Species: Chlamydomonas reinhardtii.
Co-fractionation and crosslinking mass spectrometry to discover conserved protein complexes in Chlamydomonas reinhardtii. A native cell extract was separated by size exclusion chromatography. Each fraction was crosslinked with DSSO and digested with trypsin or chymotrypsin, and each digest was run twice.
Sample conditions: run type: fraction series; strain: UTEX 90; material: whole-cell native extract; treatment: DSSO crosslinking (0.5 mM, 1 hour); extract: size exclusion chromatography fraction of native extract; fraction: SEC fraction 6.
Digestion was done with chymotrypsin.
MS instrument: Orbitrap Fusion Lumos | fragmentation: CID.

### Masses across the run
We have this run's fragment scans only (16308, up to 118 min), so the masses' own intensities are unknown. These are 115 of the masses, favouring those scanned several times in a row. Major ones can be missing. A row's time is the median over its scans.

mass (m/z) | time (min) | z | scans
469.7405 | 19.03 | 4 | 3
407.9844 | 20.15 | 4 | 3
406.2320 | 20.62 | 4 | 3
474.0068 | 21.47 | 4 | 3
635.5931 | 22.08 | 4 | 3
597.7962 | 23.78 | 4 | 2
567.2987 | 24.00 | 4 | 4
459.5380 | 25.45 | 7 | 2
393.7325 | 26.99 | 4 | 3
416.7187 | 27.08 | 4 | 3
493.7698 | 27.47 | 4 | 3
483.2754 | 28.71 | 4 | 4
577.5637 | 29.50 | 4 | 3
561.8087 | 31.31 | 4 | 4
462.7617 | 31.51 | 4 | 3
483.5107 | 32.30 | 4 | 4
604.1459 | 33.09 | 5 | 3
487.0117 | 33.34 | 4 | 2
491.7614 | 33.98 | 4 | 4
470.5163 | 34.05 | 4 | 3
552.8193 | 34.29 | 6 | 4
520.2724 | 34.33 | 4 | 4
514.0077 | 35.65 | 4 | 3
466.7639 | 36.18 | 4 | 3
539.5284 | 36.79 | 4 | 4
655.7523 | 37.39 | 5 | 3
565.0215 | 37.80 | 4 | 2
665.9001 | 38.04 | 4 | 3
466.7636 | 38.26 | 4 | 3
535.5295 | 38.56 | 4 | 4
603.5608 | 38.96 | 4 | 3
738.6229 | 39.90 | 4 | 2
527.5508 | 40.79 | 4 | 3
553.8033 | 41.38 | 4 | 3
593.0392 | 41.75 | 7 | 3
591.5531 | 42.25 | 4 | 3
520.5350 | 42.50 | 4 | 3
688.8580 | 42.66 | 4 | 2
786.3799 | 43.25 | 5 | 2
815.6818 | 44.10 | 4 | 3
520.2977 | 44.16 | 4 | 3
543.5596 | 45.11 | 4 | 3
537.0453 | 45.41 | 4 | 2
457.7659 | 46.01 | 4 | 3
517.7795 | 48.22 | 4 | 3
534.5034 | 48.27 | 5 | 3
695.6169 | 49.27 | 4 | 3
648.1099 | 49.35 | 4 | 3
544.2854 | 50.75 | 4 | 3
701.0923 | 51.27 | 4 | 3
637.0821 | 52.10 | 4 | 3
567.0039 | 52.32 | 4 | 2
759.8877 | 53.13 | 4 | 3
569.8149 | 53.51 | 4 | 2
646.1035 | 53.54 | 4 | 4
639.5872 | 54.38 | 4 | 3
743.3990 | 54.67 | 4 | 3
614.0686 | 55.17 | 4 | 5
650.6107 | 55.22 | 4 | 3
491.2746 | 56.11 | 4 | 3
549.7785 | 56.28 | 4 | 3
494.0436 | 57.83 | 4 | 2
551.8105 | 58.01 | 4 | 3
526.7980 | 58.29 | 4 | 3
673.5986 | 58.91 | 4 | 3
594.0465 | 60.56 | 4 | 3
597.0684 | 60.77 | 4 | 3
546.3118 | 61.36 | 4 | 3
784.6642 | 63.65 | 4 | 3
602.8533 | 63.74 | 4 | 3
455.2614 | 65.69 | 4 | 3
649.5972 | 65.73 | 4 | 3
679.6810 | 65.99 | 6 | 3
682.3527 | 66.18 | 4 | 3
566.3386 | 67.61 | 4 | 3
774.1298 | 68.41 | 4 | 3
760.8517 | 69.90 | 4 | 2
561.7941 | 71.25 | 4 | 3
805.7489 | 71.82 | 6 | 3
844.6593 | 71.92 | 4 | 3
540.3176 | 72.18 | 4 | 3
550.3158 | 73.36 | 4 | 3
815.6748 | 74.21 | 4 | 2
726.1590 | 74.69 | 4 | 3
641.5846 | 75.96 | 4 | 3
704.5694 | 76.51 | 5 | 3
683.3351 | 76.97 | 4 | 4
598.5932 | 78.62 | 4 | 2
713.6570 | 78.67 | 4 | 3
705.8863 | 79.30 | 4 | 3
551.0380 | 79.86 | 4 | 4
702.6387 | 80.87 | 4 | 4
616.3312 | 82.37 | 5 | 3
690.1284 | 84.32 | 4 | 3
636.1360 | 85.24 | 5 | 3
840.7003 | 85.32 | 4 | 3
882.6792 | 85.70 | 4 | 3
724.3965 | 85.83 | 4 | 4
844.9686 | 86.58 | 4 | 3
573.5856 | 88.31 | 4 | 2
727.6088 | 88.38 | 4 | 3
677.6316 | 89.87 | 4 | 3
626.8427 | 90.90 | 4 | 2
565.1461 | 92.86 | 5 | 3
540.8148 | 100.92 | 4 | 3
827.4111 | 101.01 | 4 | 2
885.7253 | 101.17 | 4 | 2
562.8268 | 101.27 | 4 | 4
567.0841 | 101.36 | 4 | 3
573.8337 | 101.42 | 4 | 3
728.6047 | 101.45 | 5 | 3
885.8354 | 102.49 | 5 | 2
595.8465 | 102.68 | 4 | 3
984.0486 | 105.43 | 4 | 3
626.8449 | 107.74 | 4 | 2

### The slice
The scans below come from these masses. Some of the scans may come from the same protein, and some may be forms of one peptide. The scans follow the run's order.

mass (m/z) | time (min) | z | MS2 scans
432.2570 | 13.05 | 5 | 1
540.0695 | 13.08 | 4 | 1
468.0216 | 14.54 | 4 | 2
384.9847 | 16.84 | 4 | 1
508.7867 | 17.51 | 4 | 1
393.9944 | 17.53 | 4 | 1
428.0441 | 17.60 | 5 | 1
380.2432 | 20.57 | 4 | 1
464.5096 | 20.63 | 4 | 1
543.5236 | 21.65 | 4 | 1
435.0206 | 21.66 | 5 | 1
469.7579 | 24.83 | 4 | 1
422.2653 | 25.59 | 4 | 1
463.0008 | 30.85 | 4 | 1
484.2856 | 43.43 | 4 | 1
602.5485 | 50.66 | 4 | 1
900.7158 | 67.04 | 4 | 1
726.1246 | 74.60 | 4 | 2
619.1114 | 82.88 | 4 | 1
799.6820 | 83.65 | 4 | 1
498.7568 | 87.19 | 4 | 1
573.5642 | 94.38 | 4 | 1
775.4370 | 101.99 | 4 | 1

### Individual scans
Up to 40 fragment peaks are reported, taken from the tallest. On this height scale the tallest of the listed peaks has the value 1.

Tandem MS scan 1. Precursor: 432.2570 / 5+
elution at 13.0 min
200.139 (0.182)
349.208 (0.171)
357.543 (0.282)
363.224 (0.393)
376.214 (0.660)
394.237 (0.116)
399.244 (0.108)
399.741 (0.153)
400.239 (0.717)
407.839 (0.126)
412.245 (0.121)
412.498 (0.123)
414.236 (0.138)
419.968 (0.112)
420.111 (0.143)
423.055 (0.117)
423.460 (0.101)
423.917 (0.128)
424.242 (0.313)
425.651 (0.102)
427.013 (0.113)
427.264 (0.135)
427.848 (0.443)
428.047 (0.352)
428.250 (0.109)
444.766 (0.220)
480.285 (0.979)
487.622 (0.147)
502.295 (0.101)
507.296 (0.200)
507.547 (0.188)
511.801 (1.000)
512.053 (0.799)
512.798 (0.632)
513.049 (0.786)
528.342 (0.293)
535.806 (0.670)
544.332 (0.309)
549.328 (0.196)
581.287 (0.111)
Matched peaks:
mz,ion
444.766,y9++
480.285,y10++
544.332,y11++
363.224,y11+++
487.622,y15+++
549.328,y17+++
349.208,b7++
535.806,b11++
357.543,b11+++
400.239,b12+++
423.917,b13+++
399.244,int GRGK
Proposed peptide: (ac)-AGRGKGKTSGKKAVSRSAKAGL
Probability correct: 55%

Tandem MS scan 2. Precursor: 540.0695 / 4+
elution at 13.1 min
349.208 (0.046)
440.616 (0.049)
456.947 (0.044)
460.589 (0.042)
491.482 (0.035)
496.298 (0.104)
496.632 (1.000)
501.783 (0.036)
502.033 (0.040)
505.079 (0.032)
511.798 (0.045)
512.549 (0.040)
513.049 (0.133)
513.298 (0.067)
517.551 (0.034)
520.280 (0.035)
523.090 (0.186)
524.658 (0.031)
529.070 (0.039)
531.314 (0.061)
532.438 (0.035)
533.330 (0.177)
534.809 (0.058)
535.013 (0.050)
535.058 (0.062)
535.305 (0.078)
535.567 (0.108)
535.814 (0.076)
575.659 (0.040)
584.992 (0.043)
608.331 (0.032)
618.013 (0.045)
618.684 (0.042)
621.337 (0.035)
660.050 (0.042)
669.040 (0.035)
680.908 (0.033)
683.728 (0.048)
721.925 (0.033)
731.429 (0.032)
Matched peaks:
mz,ion
349.208,b7++
535.814,b11++
456.947,b14+++
721.925,y15-H2O++
535.567,precursor-H2O++++
Proposed peptide: (ac)-AGRGKGKTSGKKAVSRSAKAGL
Probability correct: 55%

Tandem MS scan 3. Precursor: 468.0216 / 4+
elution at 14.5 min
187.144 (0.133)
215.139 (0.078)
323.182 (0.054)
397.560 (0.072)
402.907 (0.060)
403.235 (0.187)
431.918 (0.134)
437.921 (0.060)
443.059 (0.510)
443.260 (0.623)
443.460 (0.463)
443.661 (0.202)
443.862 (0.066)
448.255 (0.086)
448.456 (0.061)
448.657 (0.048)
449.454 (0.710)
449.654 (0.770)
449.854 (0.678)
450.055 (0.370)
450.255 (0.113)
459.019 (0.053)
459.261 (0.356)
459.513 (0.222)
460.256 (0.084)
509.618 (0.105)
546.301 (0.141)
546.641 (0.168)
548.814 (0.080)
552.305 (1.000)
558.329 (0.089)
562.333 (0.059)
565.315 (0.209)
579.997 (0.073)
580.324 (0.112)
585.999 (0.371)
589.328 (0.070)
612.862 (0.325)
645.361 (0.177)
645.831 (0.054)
Matched peaks:
mz,ion
459.261,y4
558.329,y5
645.361,y6
323.182,y6++
509.618,y14+++
585.999,y16+++
215.139,b2
548.814,b10++
612.862,b11++
437.921,b12+++
187.144,a2
Proposed peptide: ITKGNVRVNNKSVKTPN
Probability correct: 90%

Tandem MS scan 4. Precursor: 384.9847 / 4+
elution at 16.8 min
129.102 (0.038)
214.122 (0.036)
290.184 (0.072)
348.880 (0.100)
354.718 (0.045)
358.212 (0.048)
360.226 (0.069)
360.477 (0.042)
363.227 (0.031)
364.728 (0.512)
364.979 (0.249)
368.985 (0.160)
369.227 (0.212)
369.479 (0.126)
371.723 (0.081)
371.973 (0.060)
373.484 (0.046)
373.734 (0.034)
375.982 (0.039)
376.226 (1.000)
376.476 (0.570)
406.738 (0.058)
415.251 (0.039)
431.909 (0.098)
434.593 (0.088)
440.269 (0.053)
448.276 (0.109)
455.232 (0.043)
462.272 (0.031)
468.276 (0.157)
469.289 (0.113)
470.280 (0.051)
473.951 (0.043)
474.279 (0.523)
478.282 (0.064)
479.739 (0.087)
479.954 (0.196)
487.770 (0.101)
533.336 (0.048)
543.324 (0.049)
Matched peaks:
mz,ion
448.276,y4
354.718,y6++
469.289,y8++
533.336,y9++
470.280,y12+++
415.251,b7++
440.269,b11+++
473.951,b12+++
455.232,b4-NH3
406.738,b7-NH3++
368.985,precursor-CH4SO++++
Proposed peptide: KM(ox)PVKTKFLTKTV
Probability correct: 90%

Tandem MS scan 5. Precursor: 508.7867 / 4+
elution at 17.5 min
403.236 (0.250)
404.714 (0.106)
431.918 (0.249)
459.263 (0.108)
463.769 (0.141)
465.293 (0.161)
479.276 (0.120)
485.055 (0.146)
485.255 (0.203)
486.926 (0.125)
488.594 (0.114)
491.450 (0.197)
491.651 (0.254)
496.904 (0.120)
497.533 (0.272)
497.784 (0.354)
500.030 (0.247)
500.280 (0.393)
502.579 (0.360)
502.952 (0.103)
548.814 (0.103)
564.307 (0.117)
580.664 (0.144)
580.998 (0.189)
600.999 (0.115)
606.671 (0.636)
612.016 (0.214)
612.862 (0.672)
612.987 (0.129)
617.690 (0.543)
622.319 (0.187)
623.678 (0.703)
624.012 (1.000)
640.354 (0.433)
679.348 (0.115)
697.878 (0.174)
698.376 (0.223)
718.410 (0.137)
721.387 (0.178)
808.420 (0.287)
Compared with scan 3, this peptide measures about 163.06 Da heavier. Shared peaks include scan 3's b10++ and b11++. Moved by the same mass, divided by the ion's charge: scan 3's y4 to 622.319 (y5 here), y5 to 721.387 (y6 here), y6 to 808.420 (y7 here), y6++ to 404.714 (y7++ here), y16+++ to 640.354 (y17+++ here).
Matched peaks:
mz,ion
622.319,y5
721.387,y6
808.420,y7
404.714,y7++
606.671,y16+++
640.354,y17+++
548.814,b10++
612.862,b11++
617.690,b17+++
Proposed peptide: ITKGNVRVNNKSVKTPNY
Probability correct: 90%

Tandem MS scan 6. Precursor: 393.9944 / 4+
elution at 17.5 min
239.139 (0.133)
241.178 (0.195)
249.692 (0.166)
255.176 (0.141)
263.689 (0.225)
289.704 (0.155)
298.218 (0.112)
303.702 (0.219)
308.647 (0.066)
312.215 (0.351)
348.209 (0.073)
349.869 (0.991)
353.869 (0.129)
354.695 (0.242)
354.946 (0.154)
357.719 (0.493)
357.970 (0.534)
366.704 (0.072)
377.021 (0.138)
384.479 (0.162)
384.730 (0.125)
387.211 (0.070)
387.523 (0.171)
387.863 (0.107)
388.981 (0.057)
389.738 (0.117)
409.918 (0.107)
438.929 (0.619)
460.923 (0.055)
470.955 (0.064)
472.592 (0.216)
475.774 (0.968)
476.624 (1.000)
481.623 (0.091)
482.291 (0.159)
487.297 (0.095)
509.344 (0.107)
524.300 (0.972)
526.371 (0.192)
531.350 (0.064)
Matched peaks:
mz,ion
531.350,y5
475.774,y9++
524.300,y10++
349.869,y10+++
482.291,y14+++
526.371,b5
263.689,b5++
312.215,b6++
348.209,b10+++
509.344,b5-NH3
255.176,b5-NH3++
303.702,b6-NH3++
389.738,precursor-NH3++++
Proposed peptide: KGKVIPPGQHGLTKL
Probability correct: 90%

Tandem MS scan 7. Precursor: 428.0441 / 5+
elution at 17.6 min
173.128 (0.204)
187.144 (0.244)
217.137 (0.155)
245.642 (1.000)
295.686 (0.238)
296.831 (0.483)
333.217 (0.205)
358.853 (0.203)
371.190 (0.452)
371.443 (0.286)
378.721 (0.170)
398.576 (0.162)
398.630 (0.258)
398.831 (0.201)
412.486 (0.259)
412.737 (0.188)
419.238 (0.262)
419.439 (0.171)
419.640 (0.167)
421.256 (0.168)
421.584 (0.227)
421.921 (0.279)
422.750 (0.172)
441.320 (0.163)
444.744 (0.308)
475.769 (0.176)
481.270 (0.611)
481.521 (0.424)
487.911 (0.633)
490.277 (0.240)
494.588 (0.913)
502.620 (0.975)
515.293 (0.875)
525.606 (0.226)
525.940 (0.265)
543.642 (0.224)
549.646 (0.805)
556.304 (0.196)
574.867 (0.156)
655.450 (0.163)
Matched peaks:
mz,ion
490.277,y4
245.642,y4++
556.304,y10++
494.588,y14+++
655.450,b6
549.646,b16+++
187.144,a2
441.320,int KKIA
Proposed peptide: TLKKIAPDGTPTKSAHPARF
Probability correct: 60%

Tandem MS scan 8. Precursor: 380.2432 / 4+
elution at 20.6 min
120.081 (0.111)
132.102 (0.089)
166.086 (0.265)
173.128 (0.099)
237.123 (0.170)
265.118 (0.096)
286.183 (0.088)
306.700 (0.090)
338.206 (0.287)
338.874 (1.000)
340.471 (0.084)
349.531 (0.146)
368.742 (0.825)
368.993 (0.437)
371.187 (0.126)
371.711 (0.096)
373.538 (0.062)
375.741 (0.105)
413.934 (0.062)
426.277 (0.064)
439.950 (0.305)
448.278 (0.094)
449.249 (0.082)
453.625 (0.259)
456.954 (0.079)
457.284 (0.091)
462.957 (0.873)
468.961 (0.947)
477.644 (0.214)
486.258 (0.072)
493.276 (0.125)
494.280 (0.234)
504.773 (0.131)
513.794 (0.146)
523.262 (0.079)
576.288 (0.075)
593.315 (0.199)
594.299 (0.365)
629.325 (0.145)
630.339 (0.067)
Matched peaks: none made
Proposed peptide: none found

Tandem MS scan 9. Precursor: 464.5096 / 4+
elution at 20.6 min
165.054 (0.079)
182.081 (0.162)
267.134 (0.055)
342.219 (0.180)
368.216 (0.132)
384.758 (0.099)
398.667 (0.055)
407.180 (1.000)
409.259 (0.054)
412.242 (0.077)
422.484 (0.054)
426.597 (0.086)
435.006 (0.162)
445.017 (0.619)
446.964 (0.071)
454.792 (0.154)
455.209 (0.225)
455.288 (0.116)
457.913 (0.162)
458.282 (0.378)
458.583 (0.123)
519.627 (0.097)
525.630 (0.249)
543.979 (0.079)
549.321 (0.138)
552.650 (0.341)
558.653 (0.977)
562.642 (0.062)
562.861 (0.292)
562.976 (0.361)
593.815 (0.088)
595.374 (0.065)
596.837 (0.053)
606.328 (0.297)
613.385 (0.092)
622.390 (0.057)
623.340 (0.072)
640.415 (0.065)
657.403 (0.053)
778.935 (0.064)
Matched peaks:
mz,ion
182.081,y1
593.815,y10++
525.630,b14+++
558.653,b15+++
778.935,b14-H2O++
Proposed peptide: GRKVVEPTLHERATVY
Probability correct: 90%

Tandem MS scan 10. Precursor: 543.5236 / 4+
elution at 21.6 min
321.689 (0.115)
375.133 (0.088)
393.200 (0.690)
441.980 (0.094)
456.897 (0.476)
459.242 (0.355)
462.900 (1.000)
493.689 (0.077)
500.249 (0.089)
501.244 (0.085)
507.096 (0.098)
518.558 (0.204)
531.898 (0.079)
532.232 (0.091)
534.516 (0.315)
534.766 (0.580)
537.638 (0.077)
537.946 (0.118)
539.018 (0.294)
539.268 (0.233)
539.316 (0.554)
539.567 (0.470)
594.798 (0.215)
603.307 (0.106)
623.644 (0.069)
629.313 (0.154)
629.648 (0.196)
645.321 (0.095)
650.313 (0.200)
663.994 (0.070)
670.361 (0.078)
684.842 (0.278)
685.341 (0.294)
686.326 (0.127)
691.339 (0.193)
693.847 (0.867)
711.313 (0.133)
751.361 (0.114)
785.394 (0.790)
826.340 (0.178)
Matched peaks:
mz,ion
594.798,y10++
645.321,y11++
693.847,y12++
462.900,y12+++
751.361,y13++
501.244,y13+++
629.313,y16+++
691.339,y17+++
670.361,b5
785.394,b6
393.200,b6++
684.842,y12-H2O++
539.018,precursor-H2O++++
539.268,precursor-NH3++++
500.249,int REVD
629.648,y16+++ iso1
685.341,y12-H2O++ iso1
Proposed peptide: VWREVDPTGQAKNRNHTY
Probability correct: 90%

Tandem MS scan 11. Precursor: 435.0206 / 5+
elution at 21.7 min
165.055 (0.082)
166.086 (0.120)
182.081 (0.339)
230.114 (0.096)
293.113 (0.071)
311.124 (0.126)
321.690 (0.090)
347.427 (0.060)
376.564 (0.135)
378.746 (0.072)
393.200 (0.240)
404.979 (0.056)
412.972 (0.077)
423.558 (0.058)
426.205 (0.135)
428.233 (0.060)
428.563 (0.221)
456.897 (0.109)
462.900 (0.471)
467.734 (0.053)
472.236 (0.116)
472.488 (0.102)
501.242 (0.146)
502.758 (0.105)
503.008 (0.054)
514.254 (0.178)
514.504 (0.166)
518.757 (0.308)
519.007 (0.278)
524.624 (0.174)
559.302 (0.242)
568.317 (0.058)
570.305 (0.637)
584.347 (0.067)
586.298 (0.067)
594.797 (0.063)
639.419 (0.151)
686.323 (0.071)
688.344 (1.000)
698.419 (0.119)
The same neutral mass as scan 10, at another charge and at about the same time. Recurring here: scan 10's b6++, y10++, y12+++ and y13+++.
Matched peaks:
mz,ion
182.081,y1
594.797,y10++
462.900,y12+++
501.242,y13+++
393.200,b6++
Proposed peptide: VWREVDPTGQAKNRNHTY
Probability correct: 60%

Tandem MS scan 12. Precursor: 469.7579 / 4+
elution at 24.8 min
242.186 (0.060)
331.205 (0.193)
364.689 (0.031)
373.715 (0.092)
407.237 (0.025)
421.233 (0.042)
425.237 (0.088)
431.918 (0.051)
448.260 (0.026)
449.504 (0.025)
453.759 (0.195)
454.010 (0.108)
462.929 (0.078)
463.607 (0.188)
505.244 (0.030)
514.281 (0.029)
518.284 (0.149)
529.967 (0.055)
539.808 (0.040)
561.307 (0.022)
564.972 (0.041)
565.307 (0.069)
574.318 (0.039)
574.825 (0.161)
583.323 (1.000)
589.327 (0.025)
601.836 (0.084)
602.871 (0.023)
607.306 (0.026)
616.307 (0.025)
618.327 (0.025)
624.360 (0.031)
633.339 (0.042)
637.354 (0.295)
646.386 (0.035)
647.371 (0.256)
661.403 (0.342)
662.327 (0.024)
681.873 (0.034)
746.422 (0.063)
Matched peaks:
mz,ion
425.237,y7++
518.284,y9++
574.825,y10++
624.360,y11++
681.873,y12++
529.967,y14+++
514.281,b4
364.689,b6++
421.233,b7++
453.759,precursor-CH4SO++++
454.010,precursor-CH4SO++++ iso1
Proposed peptide: C(cam)KPKDVISVAM(ox)KQRSL
Probability correct: 90%

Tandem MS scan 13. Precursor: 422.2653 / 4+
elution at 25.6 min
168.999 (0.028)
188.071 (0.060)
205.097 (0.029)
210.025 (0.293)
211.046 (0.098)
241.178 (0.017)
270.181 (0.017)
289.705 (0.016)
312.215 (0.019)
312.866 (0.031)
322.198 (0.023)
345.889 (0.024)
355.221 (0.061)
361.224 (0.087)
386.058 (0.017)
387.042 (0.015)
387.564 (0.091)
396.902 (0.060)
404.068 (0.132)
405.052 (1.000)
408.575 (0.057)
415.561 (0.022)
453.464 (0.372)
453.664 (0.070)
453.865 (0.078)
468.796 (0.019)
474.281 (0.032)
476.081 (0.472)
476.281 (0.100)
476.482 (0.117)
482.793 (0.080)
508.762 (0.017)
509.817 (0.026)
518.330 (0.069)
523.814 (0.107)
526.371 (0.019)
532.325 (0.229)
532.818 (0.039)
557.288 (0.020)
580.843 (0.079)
Against scan 6, the neutral mass is about 113.08 Da heavier. The peaks in common include that scan's b5 and b6++. Moved by the same mass, divided by the ion's charge: scan 6's y10++ to 580.843 (y11++ here), y10+++ to 387.564 (y11+++ here).
Matched peaks:
mz,ion
580.843,y11++
387.564,y11+++
526.371,b5
312.215,b6++
Proposed peptide: KGKVIPPGQHGLTKLL
Probability correct: 60%

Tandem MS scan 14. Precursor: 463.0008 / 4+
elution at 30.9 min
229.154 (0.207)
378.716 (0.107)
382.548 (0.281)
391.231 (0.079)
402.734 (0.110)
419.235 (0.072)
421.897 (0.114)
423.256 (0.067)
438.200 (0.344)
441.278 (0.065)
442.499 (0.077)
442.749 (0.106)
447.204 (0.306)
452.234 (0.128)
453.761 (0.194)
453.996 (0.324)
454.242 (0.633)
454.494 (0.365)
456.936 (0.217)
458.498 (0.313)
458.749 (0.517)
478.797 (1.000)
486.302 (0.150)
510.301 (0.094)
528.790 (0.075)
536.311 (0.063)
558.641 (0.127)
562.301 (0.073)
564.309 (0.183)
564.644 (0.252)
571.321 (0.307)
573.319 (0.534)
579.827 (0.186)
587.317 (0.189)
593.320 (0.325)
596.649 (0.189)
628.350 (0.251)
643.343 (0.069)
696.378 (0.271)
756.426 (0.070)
Matched peaks:
mz,ion
478.797,y8++
536.311,y9++
579.827,y10++
564.309,y15+++
593.320,y16+++
447.204,b9++
438.200,b9-H2O++
458.498,precursor-H2O++++
458.749,precursor-NH3++++
564.644,y15+++ iso1
Proposed peptide: ASKVM(ox)GTSDVRLDVKLN
Probability correct: 90%

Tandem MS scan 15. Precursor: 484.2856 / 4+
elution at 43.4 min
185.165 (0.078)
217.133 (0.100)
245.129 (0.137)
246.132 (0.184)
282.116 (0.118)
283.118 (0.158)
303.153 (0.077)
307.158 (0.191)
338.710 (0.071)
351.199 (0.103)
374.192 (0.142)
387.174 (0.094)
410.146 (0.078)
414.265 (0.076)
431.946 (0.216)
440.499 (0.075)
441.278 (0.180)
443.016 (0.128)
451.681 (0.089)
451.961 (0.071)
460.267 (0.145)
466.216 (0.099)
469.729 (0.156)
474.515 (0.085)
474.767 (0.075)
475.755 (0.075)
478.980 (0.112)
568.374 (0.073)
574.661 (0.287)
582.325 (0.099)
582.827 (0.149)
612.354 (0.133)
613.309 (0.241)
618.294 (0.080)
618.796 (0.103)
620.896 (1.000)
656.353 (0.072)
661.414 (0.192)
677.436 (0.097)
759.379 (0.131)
Matched peaks:
mz,ion
613.309,y5
307.158,y5++
656.353,y12++
574.661,y16+++
612.354,y17+++
661.414,b13++
441.278,b13+++
185.165,a2
Proposed peptide: VIKPGKGTKLGEIPNVHF
Probability correct: 60%

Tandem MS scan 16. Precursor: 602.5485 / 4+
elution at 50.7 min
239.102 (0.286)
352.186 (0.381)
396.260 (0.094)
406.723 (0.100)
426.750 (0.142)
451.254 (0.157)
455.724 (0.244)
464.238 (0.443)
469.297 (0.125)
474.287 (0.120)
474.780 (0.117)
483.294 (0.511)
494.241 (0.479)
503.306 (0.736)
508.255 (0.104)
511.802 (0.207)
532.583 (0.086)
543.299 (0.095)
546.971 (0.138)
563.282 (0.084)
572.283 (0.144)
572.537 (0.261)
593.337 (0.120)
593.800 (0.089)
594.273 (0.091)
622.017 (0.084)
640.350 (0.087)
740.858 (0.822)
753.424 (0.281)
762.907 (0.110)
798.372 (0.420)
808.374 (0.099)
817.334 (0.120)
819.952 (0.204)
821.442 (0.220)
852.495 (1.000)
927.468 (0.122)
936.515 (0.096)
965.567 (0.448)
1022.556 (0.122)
Matched peaks:
mz,ion
740.858,y13++
494.241,y13+++
798.372,y14++
532.583,y14+++
406.723,b7++
927.468,b8
464.238,b8++
455.724,b8-NH3++
Proposed peptide: WGKVQNVDPESDDGLAVKRM(ox)F
Probability correct: 60%

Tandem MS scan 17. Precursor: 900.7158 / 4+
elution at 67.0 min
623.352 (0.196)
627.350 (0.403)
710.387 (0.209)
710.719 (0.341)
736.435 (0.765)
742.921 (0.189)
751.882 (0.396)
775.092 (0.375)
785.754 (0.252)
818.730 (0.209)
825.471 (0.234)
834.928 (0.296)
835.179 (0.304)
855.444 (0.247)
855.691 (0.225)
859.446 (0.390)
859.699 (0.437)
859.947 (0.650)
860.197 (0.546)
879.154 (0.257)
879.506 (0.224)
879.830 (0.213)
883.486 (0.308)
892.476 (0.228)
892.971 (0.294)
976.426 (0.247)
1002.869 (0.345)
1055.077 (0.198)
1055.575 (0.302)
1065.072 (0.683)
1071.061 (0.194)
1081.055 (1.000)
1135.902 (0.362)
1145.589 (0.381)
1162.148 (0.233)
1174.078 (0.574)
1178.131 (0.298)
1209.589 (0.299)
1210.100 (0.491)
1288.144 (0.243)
Matched peaks:
mz,ion
1145.589,y20++
1174.078,y21++
1209.589,y22++
627.350,b13++
883.486,b18++
751.882,y13-H2O++
1210.100,y22++ iso1
Proposed peptide: VNRAGISNLTGVAGNQNVQGEDQKKLDVVSNEVF
Probability correct: 60%

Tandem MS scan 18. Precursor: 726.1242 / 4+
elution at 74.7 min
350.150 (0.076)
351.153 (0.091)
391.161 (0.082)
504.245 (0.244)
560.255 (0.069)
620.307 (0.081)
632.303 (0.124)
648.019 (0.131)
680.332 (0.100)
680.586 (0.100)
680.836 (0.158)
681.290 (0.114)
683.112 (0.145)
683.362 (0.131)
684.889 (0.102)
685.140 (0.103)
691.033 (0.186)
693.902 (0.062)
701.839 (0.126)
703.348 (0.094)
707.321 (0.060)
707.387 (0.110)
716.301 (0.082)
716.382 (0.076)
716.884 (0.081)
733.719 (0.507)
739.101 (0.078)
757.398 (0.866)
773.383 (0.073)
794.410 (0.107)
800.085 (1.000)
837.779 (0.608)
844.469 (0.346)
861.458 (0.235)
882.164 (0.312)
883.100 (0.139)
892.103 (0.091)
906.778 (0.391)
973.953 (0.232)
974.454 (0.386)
Matched peaks:
mz,ion
648.019,y16+++
691.033,y17+++
733.719,y18+++
757.398,y19+++
800.085,y20+++
837.779,y21+++
861.458,y22+++
683.112,y23++++
391.161,b4
504.245,b5
632.303,b6
684.889,y12-NH3++
683.362,y23++++ iso1
Proposed peptide: GDFALQAQEPC(cam)WITSRQIEAGRRVL
Probability correct: 90%

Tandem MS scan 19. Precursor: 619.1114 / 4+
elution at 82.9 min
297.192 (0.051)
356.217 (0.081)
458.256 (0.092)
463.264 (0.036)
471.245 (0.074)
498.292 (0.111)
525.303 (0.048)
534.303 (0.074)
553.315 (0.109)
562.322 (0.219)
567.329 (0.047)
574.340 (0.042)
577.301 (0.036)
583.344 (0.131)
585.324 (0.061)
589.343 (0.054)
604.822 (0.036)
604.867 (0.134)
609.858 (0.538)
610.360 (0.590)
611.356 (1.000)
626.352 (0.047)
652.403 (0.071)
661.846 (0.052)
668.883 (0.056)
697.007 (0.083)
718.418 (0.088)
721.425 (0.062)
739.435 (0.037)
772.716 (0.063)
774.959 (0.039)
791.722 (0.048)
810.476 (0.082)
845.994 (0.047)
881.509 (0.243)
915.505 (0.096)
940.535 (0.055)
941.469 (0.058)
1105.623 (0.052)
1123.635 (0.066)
Matched peaks:
mz,ion
668.883,y12++
718.418,y13++
774.959,y14++
810.476,y15++
845.994,y16++
463.264,b9++
Proposed peptide: RQLASNIAALVDDLNVHVKKAVV
Probability correct: 60%

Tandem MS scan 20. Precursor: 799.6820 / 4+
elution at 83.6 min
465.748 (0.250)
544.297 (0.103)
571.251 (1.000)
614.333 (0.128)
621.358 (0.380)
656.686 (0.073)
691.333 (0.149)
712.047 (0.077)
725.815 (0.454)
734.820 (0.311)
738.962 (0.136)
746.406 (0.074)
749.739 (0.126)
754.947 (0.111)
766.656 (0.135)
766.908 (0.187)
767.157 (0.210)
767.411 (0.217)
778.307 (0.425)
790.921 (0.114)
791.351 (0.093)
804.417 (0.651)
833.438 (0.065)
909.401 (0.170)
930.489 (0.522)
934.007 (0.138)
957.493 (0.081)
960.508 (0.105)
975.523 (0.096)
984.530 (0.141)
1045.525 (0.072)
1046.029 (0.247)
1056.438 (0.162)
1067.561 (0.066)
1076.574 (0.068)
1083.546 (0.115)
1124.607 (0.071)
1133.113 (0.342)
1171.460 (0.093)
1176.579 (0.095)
Matched peaks:
mz,ion
1076.574,y19++
1133.113,y20++
930.489,b9
465.748,b9++
1067.561,y19-H2O++
1124.607,y20-NH3++
790.921,b15-H2O++
Proposed peptide: RQYPAATAAINKALERNRDGLPATENLQL isolated at M+1
Probability correct: 55%

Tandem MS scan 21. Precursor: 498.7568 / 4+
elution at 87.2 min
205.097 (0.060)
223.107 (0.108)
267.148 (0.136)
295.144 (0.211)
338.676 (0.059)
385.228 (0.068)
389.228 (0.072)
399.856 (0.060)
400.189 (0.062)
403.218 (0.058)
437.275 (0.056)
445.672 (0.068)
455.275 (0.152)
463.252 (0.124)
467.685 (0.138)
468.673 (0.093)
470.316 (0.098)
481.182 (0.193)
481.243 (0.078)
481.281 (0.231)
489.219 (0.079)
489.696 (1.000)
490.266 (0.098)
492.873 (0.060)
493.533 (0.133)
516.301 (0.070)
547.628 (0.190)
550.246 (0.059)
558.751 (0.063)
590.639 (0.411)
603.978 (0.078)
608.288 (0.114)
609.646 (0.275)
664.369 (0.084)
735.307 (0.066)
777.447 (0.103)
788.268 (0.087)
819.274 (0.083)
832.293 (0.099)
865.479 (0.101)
Matched peaks:
mz,ion
223.107,y2
664.369,y6
777.447,y7
389.228,y7++
558.751,b10++
608.288,b11++
547.628,b15+++
590.639,b16+++
609.646,b17+++
205.097,y2-H2O
Proposed peptide: AKHGDIDYESVIKLAEGF
Probability correct: 90%

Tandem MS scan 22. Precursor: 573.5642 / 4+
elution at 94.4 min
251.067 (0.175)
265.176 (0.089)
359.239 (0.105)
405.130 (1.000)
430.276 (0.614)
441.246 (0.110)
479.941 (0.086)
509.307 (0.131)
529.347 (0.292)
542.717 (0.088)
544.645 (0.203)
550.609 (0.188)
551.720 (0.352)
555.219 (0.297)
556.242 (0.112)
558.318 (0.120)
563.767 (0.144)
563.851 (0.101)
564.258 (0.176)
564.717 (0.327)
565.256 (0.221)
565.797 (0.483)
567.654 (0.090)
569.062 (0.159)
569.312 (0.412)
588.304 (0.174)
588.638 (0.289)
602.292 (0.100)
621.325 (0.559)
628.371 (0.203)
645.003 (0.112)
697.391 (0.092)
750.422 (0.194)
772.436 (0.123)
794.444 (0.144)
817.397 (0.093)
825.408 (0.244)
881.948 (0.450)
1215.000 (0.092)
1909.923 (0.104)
Matched peaks:
mz,ion
359.239,y3
430.276,y4
529.347,y5
265.176,y5++
563.851,y11++
628.371,y12++
602.292,b6
825.408,b16++
550.609,b16+++
881.948,b17++
588.304,b17+++
621.325,b18+++
645.003,b19+++
569.062,precursor-H2O++++
569.312,precursor-NH3++++
588.638,b17+++ iso1
Proposed peptide: SARTADYGTLEAAVDKLVAARL
Probability correct: 90%

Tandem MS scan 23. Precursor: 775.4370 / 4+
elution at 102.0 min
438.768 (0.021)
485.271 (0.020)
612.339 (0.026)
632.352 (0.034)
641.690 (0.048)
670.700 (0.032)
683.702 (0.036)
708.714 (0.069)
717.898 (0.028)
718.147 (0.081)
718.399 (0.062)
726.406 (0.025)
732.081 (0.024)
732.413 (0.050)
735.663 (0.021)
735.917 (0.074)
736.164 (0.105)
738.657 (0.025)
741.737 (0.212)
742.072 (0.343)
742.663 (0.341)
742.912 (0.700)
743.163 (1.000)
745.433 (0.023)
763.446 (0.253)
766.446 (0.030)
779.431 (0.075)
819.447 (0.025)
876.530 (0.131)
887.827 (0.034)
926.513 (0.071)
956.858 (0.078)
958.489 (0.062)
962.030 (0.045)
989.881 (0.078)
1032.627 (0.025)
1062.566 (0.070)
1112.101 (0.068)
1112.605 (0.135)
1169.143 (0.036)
Matched peaks:
mz,ion
763.446,y7
876.530,y8
438.768,y8++
1032.627,y10
819.447,b15++
926.513,b17++
962.030,b18++
641.690,b18+++
670.700,b19+++
1062.566,b21++
708.714,b21+++
1112.101,b22++
741.737,b22+++
779.431,b23+++
956.858,b28+++
989.881,b29+++
632.352,int PNIHAV
742.072,b22+++ iso1
1112.605,b22++ iso1
Proposed peptide: AIRNDEELGKLLGEVTIASGGVLPNIHAVL
Probability correct: 90%

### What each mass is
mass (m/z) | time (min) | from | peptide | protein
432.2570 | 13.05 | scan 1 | (ac)-AGRGKGKTSGKKAVSRSAKAGL (uncertain) | H2A-II, if the peptide is right
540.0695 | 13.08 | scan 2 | (ac)-AGRGKGKTSGKKAVSRSAKAGL (uncertain) | H2A-II, if the peptide is right
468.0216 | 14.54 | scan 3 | ITKGNVRVNNKSVKTPN | rps4
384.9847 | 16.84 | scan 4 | KM(ox)PVKTKFLTKTV | rpl16
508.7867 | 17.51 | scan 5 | ITKGNVRVNNKSVKTPNY | rps4
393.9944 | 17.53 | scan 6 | KGKVIPPGQHGLTKL | rps4
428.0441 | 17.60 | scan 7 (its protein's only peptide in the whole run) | TLKKIAPDGTPTKSAHPARF (uncertain) | Nucleolar protein 10 (A8J8A6), if the peptide is right (rests on one peptide)
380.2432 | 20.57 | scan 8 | no label | -
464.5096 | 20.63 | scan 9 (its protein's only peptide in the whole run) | GRKVVEPTLHERATVY | Uncharacterized protein (A0A2K3DN83) (rests on one peptide)
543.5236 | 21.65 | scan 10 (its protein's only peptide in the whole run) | VWREVDPTGQAKNRNHTY | Mitochondrial NADH:ubiquinone oxidoreductase 16 kDa subunit (Q6QAY0) (rests on one peptide)
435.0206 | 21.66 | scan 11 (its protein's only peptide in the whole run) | VWREVDPTGQAKNRNHTY (uncertain) | Mitochondrial NADH:ubiquinone oxidoreductase 16 kDa subunit (Q6QAY0), if the peptide is right (rests on one peptide)
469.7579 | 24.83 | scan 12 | C(cam)KPKDVISVAM(ox)KQRSL | rps4
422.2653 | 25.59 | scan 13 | KGKVIPPGQHGLTKLL (uncertain) | rps4, if the peptide is right
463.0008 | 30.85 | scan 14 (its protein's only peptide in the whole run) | ASKVM(ox)GTSDVRLDVKLN | RPL31 (rests on one peptide)
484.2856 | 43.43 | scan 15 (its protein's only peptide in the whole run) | VIKPGKGTKLGEIPNVHF (uncertain) | DEK-C domain-containing protein (A8JH97), if the peptide is right (rests on one peptide)
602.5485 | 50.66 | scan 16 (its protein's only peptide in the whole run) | WGKVQNVDPESDDGLAVKRM(ox)F (uncertain) | Mitochondrial NADH:ubiquinone oxidoreductase 19 kDa subunit (Q6QAY1), if the peptide is right (rests on one peptide)
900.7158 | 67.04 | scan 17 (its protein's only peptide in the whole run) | VNRAGISNLTGVAGNQNVQGEDQKKLDVVSNEVF (uncertain) | fructose-bisphosphatase (A8IKQ0), if the peptide is right (rests on one peptide)
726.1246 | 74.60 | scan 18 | GDFALQAQEPC(cam)WITSRQIEAGRRVL | rpl16
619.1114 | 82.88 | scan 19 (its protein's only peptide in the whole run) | RQLASNIAALVDDLNVHVKKAVV (uncertain) | IFT74, if the peptide is right (rests on one peptide)
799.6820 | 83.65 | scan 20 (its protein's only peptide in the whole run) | RQYPAATAAINKALERNRDGLPATENLQL isolated at M+1 (uncertain) | Uncharacterized protein (A0A2K3DN83), if the peptide is right (rests on one peptide)
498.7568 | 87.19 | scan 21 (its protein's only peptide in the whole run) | AKHGDIDYESVIKLAEGF | AAA+ ATPase domain-containing protein (A8IR41) (rests on one peptide)
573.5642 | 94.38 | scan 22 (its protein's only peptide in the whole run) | SARTADYGTLEAAVDKLVAARL | ADP-ribosylglycohydrolase (A0A2K3D8I0) (rests on one peptide)
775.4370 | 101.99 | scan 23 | AIRNDEELGKLLGEVTIASGGVLPNIHAVL | H2A-II

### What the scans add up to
- Scans 3, 5, 6 and 12: 4 peptides of Small ribosomal subunit protein uS4c (rps4, P48270). These scans cover residues 38-52, 151-166 and 213-230 of its 257 residues. Scan 13 may belong here too.
- Scans 4 and 18: 2 peptides of Large ribosomal subunit protein uL16c (rpl16, P05726). These scans cover residues 30-54 and 124-136 of its 136 residues.